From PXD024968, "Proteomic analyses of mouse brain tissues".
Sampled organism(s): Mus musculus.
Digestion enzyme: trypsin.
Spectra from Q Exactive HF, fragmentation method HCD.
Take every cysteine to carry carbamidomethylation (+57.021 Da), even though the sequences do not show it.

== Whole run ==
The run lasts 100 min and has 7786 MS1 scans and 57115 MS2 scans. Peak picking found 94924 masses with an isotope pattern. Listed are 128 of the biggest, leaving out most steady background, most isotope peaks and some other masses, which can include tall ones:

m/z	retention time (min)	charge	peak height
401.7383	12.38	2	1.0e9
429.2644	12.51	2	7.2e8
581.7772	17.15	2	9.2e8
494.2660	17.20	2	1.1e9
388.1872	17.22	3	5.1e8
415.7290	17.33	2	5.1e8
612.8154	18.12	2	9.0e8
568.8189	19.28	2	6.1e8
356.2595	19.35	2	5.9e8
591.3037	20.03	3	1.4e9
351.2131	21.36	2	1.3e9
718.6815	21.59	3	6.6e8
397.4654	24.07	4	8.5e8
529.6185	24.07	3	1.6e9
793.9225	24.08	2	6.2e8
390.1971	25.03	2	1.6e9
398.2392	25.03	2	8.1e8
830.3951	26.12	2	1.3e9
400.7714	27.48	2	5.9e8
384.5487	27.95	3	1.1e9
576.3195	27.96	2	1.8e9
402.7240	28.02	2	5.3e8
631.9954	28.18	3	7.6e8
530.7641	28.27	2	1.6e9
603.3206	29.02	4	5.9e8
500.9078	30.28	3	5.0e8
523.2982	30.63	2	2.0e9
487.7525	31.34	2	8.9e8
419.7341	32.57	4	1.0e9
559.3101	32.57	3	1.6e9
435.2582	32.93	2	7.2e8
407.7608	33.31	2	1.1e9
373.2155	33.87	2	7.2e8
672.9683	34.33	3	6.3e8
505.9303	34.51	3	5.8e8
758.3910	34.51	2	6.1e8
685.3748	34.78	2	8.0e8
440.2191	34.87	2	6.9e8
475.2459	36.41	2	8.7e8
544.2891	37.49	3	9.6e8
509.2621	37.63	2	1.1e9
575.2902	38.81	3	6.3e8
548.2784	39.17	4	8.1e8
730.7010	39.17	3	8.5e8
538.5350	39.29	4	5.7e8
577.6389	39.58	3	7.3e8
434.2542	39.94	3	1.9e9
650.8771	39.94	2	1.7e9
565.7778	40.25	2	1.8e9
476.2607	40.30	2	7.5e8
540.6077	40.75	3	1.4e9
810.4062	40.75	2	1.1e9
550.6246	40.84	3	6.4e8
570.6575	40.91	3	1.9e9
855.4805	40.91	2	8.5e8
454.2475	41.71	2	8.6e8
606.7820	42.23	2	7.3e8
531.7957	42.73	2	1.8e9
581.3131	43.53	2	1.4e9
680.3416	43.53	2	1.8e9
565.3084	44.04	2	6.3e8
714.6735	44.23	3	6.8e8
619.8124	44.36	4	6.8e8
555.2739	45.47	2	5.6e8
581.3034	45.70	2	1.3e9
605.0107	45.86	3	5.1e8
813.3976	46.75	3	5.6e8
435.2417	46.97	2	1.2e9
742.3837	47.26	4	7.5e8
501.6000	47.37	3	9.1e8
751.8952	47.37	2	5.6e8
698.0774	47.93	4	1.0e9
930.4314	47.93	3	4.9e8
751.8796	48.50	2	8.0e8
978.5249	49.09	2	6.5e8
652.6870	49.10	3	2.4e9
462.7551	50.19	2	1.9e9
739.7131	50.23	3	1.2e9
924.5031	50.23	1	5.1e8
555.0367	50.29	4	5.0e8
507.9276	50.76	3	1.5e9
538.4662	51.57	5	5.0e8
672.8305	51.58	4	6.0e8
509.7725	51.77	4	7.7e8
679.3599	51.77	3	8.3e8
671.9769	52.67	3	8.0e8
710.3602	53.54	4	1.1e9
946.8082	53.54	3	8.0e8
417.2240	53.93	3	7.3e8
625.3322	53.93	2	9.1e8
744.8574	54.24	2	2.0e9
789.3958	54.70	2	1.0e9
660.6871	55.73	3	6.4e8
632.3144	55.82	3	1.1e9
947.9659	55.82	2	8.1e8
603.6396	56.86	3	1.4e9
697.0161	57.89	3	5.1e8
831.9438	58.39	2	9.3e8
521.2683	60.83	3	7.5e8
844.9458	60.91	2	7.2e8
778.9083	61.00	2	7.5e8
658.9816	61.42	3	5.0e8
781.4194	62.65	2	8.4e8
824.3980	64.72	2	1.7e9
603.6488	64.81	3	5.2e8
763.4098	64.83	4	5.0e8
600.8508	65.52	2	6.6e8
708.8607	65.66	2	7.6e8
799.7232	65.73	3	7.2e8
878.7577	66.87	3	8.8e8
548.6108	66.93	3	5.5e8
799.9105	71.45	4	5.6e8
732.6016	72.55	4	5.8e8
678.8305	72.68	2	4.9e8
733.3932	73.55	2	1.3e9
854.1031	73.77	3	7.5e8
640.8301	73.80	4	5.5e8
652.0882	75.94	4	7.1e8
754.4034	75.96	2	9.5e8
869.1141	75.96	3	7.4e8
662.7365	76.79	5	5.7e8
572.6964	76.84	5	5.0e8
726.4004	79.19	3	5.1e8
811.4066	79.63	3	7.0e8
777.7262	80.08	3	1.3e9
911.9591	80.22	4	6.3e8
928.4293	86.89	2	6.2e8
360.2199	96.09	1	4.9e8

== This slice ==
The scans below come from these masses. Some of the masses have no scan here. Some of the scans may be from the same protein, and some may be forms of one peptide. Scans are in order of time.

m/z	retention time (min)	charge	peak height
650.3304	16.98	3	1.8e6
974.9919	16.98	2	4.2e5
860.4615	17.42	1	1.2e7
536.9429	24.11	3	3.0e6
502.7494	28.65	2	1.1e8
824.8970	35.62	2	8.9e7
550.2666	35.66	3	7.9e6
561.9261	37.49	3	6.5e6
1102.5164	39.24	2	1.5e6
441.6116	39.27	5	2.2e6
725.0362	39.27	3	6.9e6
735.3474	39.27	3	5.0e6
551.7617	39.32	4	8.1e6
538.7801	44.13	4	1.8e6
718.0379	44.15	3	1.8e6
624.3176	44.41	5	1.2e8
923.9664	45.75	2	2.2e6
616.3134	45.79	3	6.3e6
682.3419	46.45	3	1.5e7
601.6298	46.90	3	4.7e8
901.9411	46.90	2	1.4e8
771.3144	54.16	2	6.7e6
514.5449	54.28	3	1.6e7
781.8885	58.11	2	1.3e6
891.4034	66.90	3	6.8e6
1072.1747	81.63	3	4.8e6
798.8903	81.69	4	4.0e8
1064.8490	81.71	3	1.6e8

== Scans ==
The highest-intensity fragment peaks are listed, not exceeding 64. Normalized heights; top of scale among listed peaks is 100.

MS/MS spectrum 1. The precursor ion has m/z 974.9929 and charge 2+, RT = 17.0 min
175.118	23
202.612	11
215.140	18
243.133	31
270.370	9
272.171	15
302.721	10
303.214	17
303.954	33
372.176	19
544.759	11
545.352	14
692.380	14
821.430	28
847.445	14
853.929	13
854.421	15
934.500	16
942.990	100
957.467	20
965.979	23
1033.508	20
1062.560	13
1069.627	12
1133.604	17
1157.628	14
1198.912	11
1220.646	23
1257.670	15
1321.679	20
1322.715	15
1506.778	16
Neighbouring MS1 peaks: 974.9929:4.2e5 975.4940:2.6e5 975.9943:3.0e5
Rank 1: LEEAGGATSAQIEM(ox)NKKR (0.99)
Protein: Myosin-4 (Myh4, Q5SX39) (or a close relative)
Fragment matches:
* 175.118 = y1
* 303.214 = y2
* 545.352 = y4
* 692.380 = y5
* 821.430 = y6
* 934.500 = y7
* 1062.560 = y8
* 1133.604 = y9
* 1220.646 = y10
* 1321.679 = y11
* 1506.778 = y14
* 853.929 = y16(2+)
* 243.133 = b2
* 372.176 = b3
* 215.140 = a2
* 942.990 = parent-CH4SO(2+)
* 965.979 = parent-H2O(2+)

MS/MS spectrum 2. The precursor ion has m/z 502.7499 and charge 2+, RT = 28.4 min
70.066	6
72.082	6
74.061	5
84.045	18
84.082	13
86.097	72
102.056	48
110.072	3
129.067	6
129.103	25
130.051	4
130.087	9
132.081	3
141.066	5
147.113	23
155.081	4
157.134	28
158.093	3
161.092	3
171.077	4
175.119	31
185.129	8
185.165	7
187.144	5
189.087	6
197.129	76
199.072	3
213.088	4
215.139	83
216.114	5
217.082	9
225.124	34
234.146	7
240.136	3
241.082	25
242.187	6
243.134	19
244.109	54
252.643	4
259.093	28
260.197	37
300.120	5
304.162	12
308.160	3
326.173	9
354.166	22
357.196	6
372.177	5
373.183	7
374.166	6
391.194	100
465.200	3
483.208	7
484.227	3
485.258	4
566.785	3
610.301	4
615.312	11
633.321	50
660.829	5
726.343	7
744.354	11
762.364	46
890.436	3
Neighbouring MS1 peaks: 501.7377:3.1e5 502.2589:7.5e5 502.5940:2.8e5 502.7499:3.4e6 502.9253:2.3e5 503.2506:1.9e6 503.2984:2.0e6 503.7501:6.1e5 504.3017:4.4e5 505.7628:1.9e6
Rank 1: ELEEISER (0.50); or ELEELSER (0.50)
The I/L forms fit the peaks equally well.
Protein: Myosin-4 (Myh4, Q5SX39) (or a close relative)
Fragment matches (best match):
* 175.119 = y1
* 304.162 = y2
* 391.194 = y3
* 252.643 = y4(2+)
* 633.321 = y5
* 762.364 = y6
* 243.134 = b2
* 372.177 = b3
* 158.093 = y1-NH3
* 373.183 = y3-H2O
* 374.166 = y3-NH3
* 615.312 = y5-H2O
* 308.160 = y5-H2O(2+)
* 744.354 = y6-H2O
* 225.124 = b2-H2O
* 354.166 = b3-H2O
* 483.208 = b4-H2O
* 102.056 = a1
* 215.139 = a2
* 189.087 = SE-CO internal
* 199.072 = SE-H2O internal
* 217.082 = SE internal
* 241.082 = EE-H2O internal
* 259.093 = EE internal
* 485.258 = LEEI internal
* 84.045 = imm E-H2O
* 86.097 = imm L/I

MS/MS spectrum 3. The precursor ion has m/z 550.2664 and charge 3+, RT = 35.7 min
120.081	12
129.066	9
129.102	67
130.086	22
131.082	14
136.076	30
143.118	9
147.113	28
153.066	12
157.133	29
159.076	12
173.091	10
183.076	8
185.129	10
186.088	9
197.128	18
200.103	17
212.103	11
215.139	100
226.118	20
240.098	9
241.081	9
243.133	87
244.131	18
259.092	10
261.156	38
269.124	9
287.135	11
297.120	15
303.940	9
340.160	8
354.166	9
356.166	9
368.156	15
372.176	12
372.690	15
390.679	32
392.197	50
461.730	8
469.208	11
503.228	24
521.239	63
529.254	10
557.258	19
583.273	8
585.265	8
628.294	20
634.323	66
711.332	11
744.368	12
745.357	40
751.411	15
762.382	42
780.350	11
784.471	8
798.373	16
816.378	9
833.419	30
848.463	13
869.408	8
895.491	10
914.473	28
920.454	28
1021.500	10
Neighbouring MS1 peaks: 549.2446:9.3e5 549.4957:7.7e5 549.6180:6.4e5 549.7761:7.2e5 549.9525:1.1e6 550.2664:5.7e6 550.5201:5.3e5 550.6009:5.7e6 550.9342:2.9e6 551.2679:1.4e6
Relative to scan 1, the neutral mass is about 300.19 Da lighter. The peaks in common include that scan's b2 and b3. Moved by the same mass: scan 1's y5 to 392.197 (y3 here), y6 to 521.239 (y4 here), y8 to 762.382 (y6 here), y9 to 833.419 (y7 here), y10 to 920.454 (y8 here).
Rank 1: LEEAGGATSAQIEMNK (0.99)
Protein: Myosin-4 (Myh4, Q5SX39) (or a close relative)
Fragment matches:
* 147.113 = y1
* 261.156 = y2
* 131.082 = y2(2+)
* 392.197 = y3
* 521.239 = y4
* 634.323 = y5
* 762.382 = y6
* 833.419 = y7
* 920.454 = y8
* 1021.500 = y9
* 243.133 = b2
* 372.176 = b3
* 557.258 = b6
* 628.294 = b7
* 816.378 = b9
* 129.102 = y1-H2O
* 130.086 = y1-NH3
* 244.131 = y2-NH3
* 503.228 = y4-H2O
* 744.368 = y6-H2O
* 745.357 = y6-NH3
* 372.690 = y6-H2O(2+)
* 354.166 = b3-H2O
* 711.332 = b8-H2O
* 869.408 = b10-H2O
* 215.139 = a2
* 129.066 = AG internal
* 159.076 = SA internal
* 173.091 = AT internal
* 186.088 = AGG internal
* 200.103 = AQ internal
* 241.081 = EE-H2O internal
* 259.092 = EE internal
* 269.124 = SAQ-H2O internal
* 287.135 = SAQ internal

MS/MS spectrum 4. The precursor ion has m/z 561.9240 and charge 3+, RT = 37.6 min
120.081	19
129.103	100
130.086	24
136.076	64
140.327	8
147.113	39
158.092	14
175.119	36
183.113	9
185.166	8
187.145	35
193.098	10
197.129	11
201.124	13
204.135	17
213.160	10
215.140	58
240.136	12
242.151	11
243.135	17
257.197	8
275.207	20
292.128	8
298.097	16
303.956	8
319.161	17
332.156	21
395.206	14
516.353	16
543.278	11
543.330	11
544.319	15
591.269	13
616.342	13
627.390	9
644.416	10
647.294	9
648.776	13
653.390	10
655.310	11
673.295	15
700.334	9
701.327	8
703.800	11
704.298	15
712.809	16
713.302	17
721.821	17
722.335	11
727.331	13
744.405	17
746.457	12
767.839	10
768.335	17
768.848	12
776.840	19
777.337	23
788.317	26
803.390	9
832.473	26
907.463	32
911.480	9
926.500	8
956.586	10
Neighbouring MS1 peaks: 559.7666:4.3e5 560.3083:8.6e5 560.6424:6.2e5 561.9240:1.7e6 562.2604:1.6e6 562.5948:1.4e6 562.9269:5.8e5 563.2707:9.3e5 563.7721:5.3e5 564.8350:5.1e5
Rank 1: IEDEQALGMQLQKK plus an iron(III) ion in place of three protons (+52.911 Da), site not determined (0.40); or other (0.60)
Protein: Myosin-4 (Myh4, Q5SX39) (or a close relative), if the peptide is right
Fragment matches:
* 147.113 = y1
* 275.207 = y2
* 516.353 = y4
* 644.416 = y5
* 832.473 = y7
* 243.135 = b2
* 129.103 = y1-H2O
* 130.086 = y1-NH3
* 257.197 = y2-H2O
* 627.390 = y5-NH3
* 712.809 = y12-NH3(2+)
* 776.840 = y13-H2O(2+)
* 777.337 = y13-NH3(2+)
* 215.140 = a2
* 242.151 = ALG internal

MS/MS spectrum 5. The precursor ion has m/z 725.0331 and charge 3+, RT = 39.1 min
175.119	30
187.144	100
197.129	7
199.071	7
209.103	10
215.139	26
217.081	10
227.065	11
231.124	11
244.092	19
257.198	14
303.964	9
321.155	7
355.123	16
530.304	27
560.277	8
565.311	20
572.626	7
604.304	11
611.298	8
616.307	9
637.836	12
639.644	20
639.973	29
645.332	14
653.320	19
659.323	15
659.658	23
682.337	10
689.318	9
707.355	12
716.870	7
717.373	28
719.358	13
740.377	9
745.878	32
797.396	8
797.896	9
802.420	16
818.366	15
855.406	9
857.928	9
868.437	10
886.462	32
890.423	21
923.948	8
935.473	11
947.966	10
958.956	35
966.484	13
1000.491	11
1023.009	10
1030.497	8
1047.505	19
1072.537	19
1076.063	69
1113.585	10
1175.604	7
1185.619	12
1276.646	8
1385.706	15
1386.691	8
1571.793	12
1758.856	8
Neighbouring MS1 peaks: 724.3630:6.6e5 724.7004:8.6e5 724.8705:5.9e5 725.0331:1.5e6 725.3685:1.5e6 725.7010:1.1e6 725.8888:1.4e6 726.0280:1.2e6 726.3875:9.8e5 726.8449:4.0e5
Rank 1: KKHADSVAELGEQIDNLQR and a sodium ion in place of a proton (+21.982 Da), position not fixed by the fragments (0.90)
Protein: Myosin-4 (Myh4, Q5SX39) (or a close relative)
Fragment matches:
* 175.119 = y1
* 530.304 = y4
* 645.332 = y5
* 1072.537 = y9
* 1185.619 = y10
* 797.396 = y14(2+)
* 890.423 = y16(2+)
* 958.956 = y17(2+)
* 639.644 = y17(3+)
* 1023.009 = y18(2+)
* 682.337 = y18(3+)
* 257.198 = b2
* 719.358 = parent-NH3(3+)
* 639.973 = y17(3+) isotope
* 797.896 = y14(2+) isotope

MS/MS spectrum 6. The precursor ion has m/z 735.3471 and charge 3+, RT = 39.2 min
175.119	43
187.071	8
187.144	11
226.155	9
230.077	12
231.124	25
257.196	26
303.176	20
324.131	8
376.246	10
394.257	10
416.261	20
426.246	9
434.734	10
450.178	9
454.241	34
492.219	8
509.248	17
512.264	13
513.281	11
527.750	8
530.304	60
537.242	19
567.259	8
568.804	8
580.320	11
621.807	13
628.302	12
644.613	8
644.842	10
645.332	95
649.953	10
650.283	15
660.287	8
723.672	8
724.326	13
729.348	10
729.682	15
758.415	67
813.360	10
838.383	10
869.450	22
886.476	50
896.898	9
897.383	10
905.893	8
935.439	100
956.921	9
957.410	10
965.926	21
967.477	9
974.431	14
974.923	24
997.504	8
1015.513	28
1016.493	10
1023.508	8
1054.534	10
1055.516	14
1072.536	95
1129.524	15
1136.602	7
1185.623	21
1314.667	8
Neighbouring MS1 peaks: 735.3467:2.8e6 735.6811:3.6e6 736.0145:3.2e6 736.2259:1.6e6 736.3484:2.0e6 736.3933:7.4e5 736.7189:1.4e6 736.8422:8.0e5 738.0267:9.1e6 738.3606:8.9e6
Against scan 5, the neutral mass is about 30.94 Da heavier. Shared peaks include that scan's b2, y1, y4, y5, y9 and y10. Moved by the same mass, divided by the ion's charge: scan 5's y16(2+) to 905.893, y17(3+) to 649.953.
Rank 1: KKHADSVAELGEQIDNLQR and an iron(III) ion in place of three protons (+52.911 Da), position not fixed by the fragments (0.90)
Protein: Myosin-4 (Myh4, Q5SX39) (or a close relative)
Fragment matches:
* 175.119 = y1
* 303.176 = y2
* 416.261 = y3
* 530.304 = y4
* 645.332 = y5
* 758.415 = y6
* 886.476 = y7
* 1015.513 = y8
* 1072.536 = y9
* 1185.623 = y10
* 905.893 = y16(2+)
* 649.953 = y17(3+)
* 257.196 = b2
* 394.257 = b3
* 580.320 = b5
* 513.281 = y4-NH3
* 628.302 = y5-NH3
* 869.450 = y7-NH3
* 434.734 = y7-H2O(2+)
* 997.504 = y8-H2O
* 1054.534 = y9-H2O
* 1055.516 = y9-NH3
* 897.383 = y16-NH3(2+)
* 376.246 = b3-H2O
* 729.348 = parent-H2O(3+)
* 187.071 = AD internal
* 230.077 = DN internal
* 324.131 = HAD internal
* 650.283 = y17(3+) isotope
* 729.682 = parent-H2O(3+) isotope

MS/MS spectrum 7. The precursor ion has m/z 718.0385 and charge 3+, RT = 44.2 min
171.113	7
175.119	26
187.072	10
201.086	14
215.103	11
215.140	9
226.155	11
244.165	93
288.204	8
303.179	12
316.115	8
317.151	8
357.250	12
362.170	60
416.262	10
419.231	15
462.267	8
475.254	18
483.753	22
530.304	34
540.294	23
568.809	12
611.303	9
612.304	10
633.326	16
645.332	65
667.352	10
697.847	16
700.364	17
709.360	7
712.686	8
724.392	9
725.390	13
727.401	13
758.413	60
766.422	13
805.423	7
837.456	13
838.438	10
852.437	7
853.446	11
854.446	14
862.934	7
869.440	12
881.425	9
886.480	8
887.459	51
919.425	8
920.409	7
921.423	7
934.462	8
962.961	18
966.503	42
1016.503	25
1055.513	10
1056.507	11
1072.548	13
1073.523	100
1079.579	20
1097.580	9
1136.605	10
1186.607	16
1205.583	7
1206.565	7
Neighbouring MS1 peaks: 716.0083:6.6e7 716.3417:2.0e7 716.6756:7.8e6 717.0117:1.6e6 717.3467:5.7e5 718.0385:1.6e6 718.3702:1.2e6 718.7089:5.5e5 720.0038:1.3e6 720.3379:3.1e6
Against scan 5, the neutral mass is about 20.98 Da lighter. Recurring here: that scan's y1, y4 and y5.
Rank 1: KKHADSVAELGEQ(deam)IDNLQR (0.99)
Protein: Myosin-4 (Myh4, Q5SX39) (or a close relative)
Fragment matches:
* 175.119 = y1
* 303.179 = y2
* 416.262 = y3
* 530.304 = y4
* 645.332 = y5
* 758.413 = y6
* 887.459 = y7
* 1016.503 = y8
* 1073.523 = y9
* 1186.607 = y10
* 667.352 = b6
* 766.422 = b7
* 837.456 = b8
* 419.231 = b8(2+)
* 966.503 = b9
* 483.753 = b9(2+)
* 1079.579 = b10
* 540.294 = b10(2+)
* 1136.605 = b11
* 568.809 = b11(2+)
* 633.326 = b12(2+)
* 697.847 = b13(2+)
* 869.440 = y7-H2O
* 1055.513 = y9-H2O
* 1056.507 = y9-NH3
* 171.113 = VA internal
* 187.072 = AD internal
* 201.086 = AE internal
* 316.115 = GEQ(deam) internal

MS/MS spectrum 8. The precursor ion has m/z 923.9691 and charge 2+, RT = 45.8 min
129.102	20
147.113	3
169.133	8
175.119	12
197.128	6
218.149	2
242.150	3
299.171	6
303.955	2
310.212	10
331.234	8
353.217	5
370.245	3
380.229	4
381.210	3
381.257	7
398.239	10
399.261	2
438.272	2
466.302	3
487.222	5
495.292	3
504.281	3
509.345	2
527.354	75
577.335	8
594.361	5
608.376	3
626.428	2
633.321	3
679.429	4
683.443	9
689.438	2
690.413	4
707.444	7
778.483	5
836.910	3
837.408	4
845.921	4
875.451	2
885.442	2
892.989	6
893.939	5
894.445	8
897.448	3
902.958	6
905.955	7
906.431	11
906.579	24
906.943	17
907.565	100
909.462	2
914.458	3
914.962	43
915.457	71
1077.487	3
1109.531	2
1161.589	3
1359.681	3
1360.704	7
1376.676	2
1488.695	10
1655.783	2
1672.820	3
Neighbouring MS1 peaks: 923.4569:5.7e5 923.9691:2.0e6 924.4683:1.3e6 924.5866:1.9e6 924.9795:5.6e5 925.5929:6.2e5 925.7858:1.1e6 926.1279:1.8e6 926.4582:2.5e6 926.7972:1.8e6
Rank 1: QRSDLSRELEEISER (0.90)
Protein: Myosin-4 (Myh4, Q5SX39) (or a close relative)
Fragment matches:
* 175.119 = y1
* 504.281 = y4
* 633.321 = y5
* 875.451 = y7
* 1360.704 = y11
* 487.222 = b4
* 1672.820 = b14
* 836.910 = b14(2+)
* 1655.783 = b14-NH3
* 914.962 = parent-H2O(2+)
* 915.457 = parent-NH3(2+)
* 837.408 = b14(2+) isotope

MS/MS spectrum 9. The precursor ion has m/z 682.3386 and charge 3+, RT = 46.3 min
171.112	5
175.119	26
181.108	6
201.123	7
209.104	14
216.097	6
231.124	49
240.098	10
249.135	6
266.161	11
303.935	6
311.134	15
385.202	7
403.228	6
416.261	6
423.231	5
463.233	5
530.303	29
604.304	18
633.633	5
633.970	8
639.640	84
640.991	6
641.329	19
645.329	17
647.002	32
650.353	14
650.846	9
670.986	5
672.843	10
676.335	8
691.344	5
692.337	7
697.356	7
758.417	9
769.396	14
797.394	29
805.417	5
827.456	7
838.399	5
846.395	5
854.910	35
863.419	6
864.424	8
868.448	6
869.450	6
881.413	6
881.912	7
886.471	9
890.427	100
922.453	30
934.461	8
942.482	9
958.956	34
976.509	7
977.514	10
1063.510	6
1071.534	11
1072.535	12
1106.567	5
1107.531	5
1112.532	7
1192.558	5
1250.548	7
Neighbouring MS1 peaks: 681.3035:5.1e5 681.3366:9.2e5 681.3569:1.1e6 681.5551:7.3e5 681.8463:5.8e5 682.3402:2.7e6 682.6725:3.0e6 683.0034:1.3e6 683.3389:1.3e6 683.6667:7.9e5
Rank 1: no confident match

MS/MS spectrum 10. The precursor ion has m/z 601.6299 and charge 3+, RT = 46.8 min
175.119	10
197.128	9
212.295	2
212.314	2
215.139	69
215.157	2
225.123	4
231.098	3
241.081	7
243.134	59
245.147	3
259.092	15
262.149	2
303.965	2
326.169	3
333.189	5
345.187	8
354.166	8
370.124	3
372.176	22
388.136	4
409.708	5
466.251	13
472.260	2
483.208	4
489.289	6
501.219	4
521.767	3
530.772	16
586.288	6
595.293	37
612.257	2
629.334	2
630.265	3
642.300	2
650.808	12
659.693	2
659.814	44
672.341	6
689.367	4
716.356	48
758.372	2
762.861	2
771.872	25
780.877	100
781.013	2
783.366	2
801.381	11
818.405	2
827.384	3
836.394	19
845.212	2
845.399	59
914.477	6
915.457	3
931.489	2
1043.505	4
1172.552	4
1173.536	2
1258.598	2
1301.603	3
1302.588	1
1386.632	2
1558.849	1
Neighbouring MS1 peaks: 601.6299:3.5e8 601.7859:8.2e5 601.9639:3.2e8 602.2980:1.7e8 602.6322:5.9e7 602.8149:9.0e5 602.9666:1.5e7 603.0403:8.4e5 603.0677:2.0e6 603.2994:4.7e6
Rank 1: IEELEEEIEAERASR (0.99)
Protein: Myosin-4 (Myh4, Q5SX39) (or a close relative)
Fragment matches:
* 175.119 = y1
* 262.149 = y2
* 333.189 = y3
* 489.289 = y4
* 245.147 = y4(2+)
* 689.367 = y6
* 345.187 = y6(2+)
* 818.405 = y7
* 409.708 = y7(2+)
* 931.489 = y8
* 466.251 = y8(2+)
* 530.772 = y9(2+)
* 595.293 = y10(2+)
* 659.814 = y11(2+)
* 716.356 = y12(2+)
* 780.877 = y13(2+)
* 845.399 = y14(2+)
* 243.134 = b2
* 372.176 = b3
* 472.260 = y4-NH3
* 672.341 = y6-NH3
* 801.381 = y7-NH3
* 1043.505 = y9-NH3
* 521.767 = y9-H2O(2+)
* 1172.552 = y10-NH3
* 586.288 = y10-H2O(2+)
* 1301.603 = y11-NH3
* 650.808 = y11-H2O(2+)
* 771.872 = y13-H2O(2+)
* 836.394 = y14-H2O(2+)
* 225.123 = b2-H2O
* 354.166 = b3-H2O
* 762.861 = b13-NH3(2+)
* 215.139 = a2
* 231.098 = EE-CO internal
* 241.081 = EE-H2O internal
* 259.092 = EE internal
* 370.124 = EEE-H2O internal
* 388.136 = EEE internal
* 501.219 = EELE internal

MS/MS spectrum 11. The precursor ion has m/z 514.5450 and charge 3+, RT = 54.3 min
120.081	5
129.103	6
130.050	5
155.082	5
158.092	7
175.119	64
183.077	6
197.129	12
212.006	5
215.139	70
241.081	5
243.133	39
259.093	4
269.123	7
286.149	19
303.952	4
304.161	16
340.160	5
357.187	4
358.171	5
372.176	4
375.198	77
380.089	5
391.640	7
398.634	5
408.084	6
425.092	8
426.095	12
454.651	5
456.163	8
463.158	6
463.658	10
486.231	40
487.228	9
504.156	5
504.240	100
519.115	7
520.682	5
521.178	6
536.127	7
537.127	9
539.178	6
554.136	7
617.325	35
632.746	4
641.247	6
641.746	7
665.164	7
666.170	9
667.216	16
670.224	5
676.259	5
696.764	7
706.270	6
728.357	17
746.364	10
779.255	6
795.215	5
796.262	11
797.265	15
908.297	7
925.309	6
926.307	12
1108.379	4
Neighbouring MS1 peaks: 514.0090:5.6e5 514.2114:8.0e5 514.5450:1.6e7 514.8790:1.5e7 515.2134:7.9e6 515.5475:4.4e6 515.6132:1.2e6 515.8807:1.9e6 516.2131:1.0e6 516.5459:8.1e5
Rank 1: IEELEEEIEAER plus an iron(III) ion in place of three protons (+52.911 Da), site not determined (0.45); or IEELEEELEAER with an iron(III) ion in place of three protons (+52.911 Da) (unlocalised) (0.45)
The I/L forms fit the peaks equally well.
Protein: Myosin-4 (Myh4, Q5SX39) (or a close relative)
Fragment matches (best match):
* 175.119 = y1
* 304.161 = y2
* 375.198 = y3
* 504.240 = y4
* 617.325 = y5
* 746.364 = y6
* 243.133 = b2
* 372.176 = b3
* 667.216 = b5
* 796.262 = b6
* 158.092 = y1-NH3
* 286.149 = y2-H2O
* 357.187 = y3-H2O
* 358.171 = y3-NH3
* 486.231 = y4-H2O
* 728.357 = y6-H2O
* 641.247 = y10-H2O(2+)
* 215.139 = a2
* 241.081 = EE-H2O internal
* 259.093 = EE internal
* 641.746 = y10-H2O(2+) isotope

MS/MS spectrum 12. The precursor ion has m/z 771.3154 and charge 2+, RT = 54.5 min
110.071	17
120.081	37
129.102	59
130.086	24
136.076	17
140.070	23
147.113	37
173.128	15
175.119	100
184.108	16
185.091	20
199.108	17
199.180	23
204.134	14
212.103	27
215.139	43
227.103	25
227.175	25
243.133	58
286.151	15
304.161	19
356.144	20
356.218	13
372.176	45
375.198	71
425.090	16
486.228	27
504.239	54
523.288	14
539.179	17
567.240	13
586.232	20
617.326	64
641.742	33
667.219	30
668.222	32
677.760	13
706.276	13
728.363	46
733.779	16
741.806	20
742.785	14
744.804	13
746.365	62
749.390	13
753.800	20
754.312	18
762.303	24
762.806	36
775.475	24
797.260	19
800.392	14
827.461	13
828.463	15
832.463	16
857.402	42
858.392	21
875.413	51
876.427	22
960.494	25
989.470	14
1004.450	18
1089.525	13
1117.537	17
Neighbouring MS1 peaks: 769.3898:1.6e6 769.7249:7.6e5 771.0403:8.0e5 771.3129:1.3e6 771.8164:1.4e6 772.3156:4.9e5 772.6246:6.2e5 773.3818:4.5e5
Rank 1: IEELEEEIEAER + an iron(III) ion in place of three protons (+52.911 Da) (site open) (0.45); or IEELEEELEAER, carrying an iron(III) ion in place of three protons (+52.911 Da) at an undetermined site (0.45)
The I/L forms fit the peaks equally well.
Protein: Myosin-4 (Myh4, Q5SX39) (or a close relative)
Fragment matches (best match):
* 175.119 = y1
* 304.161 = y2
* 375.198 = y3
* 504.239 = y4
* 617.326 = y5
* 746.365 = y6
* 875.413 = y7
* 1004.450 = y8
* 1117.537 = y9
* 243.133 = b2
* 425.090 = b3
* 667.219 = b5
* 286.151 = y2-H2O
* 486.228 = y4-H2O
* 728.363 = y6-H2O
* 857.402 = y7-H2O
* 858.392 = y7-NH3
* 641.742 = y10-NH3(2+)
* 215.139 = a2
* 762.303 = parent-H2O(2+)
* 762.806 = parent-NH3(2+)
* 372.176 = LEE internal

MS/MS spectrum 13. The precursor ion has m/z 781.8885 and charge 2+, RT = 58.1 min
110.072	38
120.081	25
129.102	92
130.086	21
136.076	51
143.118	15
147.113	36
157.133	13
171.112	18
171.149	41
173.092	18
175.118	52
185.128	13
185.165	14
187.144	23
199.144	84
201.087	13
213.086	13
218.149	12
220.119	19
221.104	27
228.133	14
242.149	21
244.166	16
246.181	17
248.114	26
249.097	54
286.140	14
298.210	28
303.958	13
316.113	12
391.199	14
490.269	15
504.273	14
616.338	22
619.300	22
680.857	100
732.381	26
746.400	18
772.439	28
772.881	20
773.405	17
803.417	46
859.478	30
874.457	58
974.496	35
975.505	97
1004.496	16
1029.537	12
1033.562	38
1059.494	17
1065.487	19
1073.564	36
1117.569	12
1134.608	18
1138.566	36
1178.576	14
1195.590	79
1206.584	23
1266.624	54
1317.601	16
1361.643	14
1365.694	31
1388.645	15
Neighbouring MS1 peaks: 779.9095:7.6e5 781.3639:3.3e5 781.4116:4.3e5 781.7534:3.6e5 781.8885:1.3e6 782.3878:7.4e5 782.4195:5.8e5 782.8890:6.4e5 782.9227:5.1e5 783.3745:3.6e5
Against scan 8, the neutral mass is about 284.16 Da lighter. Recurring here: scan 8's y1 and y4. Shifted by that mass: that scan's b14 to 1388.645 (b12 here).
Rank 1: SDLSRELEEISER (0.90)
Protein: Myosin-4 (Myh4, Q5SX39) (or a close relative)
Fragment matches:
* 175.118 = y1
* 391.199 = y3
* 504.273 = y4
* 1004.496 = y8
* 680.857 = y11(2+)
* 1059.494 = b9
* 1388.645 = b12
* 772.881 = parent-H2O(2+)

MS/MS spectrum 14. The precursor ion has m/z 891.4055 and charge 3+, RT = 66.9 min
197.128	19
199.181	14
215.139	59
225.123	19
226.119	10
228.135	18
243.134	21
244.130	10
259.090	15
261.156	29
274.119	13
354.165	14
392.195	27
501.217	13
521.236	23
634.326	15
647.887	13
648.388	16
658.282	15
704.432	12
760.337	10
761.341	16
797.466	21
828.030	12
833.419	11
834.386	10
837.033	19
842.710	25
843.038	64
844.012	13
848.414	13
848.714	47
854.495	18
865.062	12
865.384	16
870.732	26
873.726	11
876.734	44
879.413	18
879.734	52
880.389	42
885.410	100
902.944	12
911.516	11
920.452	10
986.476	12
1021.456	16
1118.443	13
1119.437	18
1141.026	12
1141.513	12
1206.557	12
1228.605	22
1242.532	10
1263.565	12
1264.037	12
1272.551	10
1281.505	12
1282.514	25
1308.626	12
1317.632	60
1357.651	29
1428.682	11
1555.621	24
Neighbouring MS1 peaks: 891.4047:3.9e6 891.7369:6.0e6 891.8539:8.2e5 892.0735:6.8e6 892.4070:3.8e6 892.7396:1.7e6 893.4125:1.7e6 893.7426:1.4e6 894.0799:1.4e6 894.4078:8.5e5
Rank 1: none found

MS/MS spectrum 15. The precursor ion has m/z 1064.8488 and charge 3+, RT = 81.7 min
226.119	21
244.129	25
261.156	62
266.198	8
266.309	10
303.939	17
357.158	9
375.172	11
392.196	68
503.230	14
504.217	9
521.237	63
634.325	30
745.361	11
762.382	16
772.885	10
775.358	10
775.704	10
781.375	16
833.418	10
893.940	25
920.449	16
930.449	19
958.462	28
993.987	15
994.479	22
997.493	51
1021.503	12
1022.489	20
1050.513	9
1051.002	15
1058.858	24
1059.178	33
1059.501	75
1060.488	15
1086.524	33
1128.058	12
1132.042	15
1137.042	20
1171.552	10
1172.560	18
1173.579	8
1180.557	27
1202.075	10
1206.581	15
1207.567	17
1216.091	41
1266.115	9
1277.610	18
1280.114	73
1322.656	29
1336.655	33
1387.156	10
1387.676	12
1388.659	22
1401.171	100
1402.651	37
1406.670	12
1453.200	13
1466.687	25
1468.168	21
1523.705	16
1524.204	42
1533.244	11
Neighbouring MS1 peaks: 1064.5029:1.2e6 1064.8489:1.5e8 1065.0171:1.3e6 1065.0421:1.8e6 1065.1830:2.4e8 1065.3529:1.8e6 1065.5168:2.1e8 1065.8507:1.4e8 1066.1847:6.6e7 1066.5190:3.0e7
Against scan 3, the neutral mass is about 1543.75 Da heavier. Recurring here: that scan's y2, y3, y4, y5, y6, y7, y8 and y9.
Rank 1: SDLSRELEEISERLEEAGGATSAQIEMNK (0.99)
Protein: Myosin-4 (Myh4, Q5SX39) (or a close relative)
Fragment matches:
* 261.156 = y2
* 392.196 = y3
* 521.237 = y4
* 634.325 = y5
* 762.382 = y6
* 833.418 = y7
* 920.449 = y8
* 1021.503 = y9
* 1206.581 = y12
* 1277.610 = y13
* 1406.670 = y14
* 1132.042 = y21(2+)
* 997.493 = y27(3+)
* 930.449 = b8
* 1059.501 = b9
* 1172.560 = b10
* 1388.659 = b12
* 772.885 = b13(2+)
* 893.940 = b15(2+)
* 958.462 = b16(2+)
* 993.987 = b17(2+)
* 1022.489 = b18(2+)
* 1051.002 = b19(2+)
* 1086.524 = b20(2+)
* 1137.042 = b21(2+)
* 1180.557 = b22(2+)
* 1216.091 = b23(2+)
* 1280.114 = b24(2+)
* 1336.655 = b25(2+)
* 1401.171 = b26(2+)
* 1466.687 = b27(2+)
* 1523.705 = b28(2+)
* 244.129 = y2-NH3
* 375.172 = y3-NH3
* 503.230 = y4-H2O
* 504.217 = y4-NH3
* 745.361 = y6-NH3
* 1387.156 = y25-NH3(2+)
* 1128.058 = b21-H2O(2+)
* 1171.552 = b22-H2O(2+)
* 1207.567 = b23-NH3(2+)
* 1058.858 = parent-H2O(3+)
* 1059.178 = parent-NH3(3+)
* 1524.204 = b28(2+) isotope

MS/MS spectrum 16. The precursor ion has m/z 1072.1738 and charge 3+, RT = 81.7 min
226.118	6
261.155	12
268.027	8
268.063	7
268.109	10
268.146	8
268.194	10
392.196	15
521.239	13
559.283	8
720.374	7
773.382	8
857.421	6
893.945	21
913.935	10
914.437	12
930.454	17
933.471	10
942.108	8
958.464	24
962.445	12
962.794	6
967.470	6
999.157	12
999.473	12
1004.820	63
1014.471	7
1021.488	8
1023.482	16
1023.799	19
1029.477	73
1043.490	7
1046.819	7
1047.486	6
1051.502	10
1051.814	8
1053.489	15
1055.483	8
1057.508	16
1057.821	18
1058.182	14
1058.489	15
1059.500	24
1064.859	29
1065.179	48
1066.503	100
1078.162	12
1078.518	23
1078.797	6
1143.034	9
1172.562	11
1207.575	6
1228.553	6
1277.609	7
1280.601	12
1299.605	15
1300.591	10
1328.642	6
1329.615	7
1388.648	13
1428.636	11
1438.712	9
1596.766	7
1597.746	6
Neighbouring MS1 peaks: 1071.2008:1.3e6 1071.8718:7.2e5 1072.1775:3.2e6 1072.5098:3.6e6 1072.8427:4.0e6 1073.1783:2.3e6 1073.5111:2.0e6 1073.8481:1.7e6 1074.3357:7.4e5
Rank 1: none found

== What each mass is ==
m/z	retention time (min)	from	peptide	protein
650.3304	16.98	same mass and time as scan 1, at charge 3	LEEAGGATSAQIEM(ox)NKKR	Myh4 (or a close relative)
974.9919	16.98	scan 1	LEEAGGATSAQIEM(ox)NKKR	Myh4 (or a close relative)
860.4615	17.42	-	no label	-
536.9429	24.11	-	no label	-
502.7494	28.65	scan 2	ELEEISER (I or L uncertain)	Myh4 (or a close relative)
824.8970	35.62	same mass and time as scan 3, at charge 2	LEEAGGATSAQIEMNK	Myh4 (or a close relative)
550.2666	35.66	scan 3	LEEAGGATSAQIEMNK	Myh4 (or a close relative)
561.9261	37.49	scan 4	IEDEQALGMQLQKK with an iron(III) ion in place of three protons (+52.911 Da); the site is not settled (only a guess)	Myh4 (or a close relative), if the peptide is right
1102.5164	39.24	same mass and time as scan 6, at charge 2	KKHADSVAELGEQIDNLQR with an iron(III) ion in place of three protons (+52.911 Da); the site is not settled	Myh4 (or a close relative)
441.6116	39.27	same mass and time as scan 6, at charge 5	KKHADSVAELGEQIDNLQR with an iron(III) ion in place of three protons (+52.911 Da); the site is not settled	Myh4 (or a close relative)
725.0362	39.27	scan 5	KKHADSVAELGEQIDNLQR with a sodium ion in place of a proton (+21.982 Da); the site is not settled	Myh4 (or a close relative)
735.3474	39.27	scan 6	KKHADSVAELGEQIDNLQR and an iron(III) ion in place of three protons (+52.911 Da), position not fixed by the fragments	Myh4 (or a close relative)
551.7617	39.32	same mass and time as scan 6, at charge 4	KKHADSVAELGEQIDNLQR with an iron(III) ion in place of three protons (+52.911 Da) (unlocalised)	Myh4 (or a close relative)
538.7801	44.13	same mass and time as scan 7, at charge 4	KKHADSVAELGEQ(deam)IDNLQR	Myh4 (or a close relative)
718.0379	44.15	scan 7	KKHADSVAELGEQ(deam)IDNLQR	Myh4 (or a close relative)
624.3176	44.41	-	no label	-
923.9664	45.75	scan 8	QRSDLSRELEEISER	Myh4 (or a close relative)
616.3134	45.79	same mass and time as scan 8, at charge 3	QRSDLSRELEEISER	Myh4 (or a close relative)
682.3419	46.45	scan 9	no label	-
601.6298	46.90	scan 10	IEELEEEIEAERASR	Myh4 (or a close relative)
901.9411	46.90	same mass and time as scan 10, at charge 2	IEELEEEIEAERASR	Myh4 (or a close relative)
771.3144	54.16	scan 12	IEELEEEIEAER plus an iron(III) ion in place of three protons (+52.911 Da), site not determined (I or L uncertain)	Myh4 (or a close relative)
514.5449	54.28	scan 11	IEELEEEIEAER and an iron(III) ion in place of three protons (+52.911 Da), position not fixed by the fragments (I or L uncertain)	Myh4 (or a close relative)
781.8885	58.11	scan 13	SDLSRELEEISER	Myh4 (or a close relative)
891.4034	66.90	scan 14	no label	-
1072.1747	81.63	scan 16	no label	-
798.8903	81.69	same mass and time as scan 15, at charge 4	SDLSRELEEISERLEEAGGATSAQIEMNK	Myh4 (or a close relative)
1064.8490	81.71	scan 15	SDLSRELEEISERLEEAGGATSAQIEMNK	Myh4 (or a close relative)

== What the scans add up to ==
- Scans 1, 2, 3, 5, 6, 7, 8, 10, 11, 12, 13 and 15: 9 peptides of Myosin-4 (Myh4, Q5SX39). These scans cover residues 1119-1133, 1139-1171 and 1198-1216 of its 1939 residues. Each could also come from a close relative. Scan 4 may belong here too.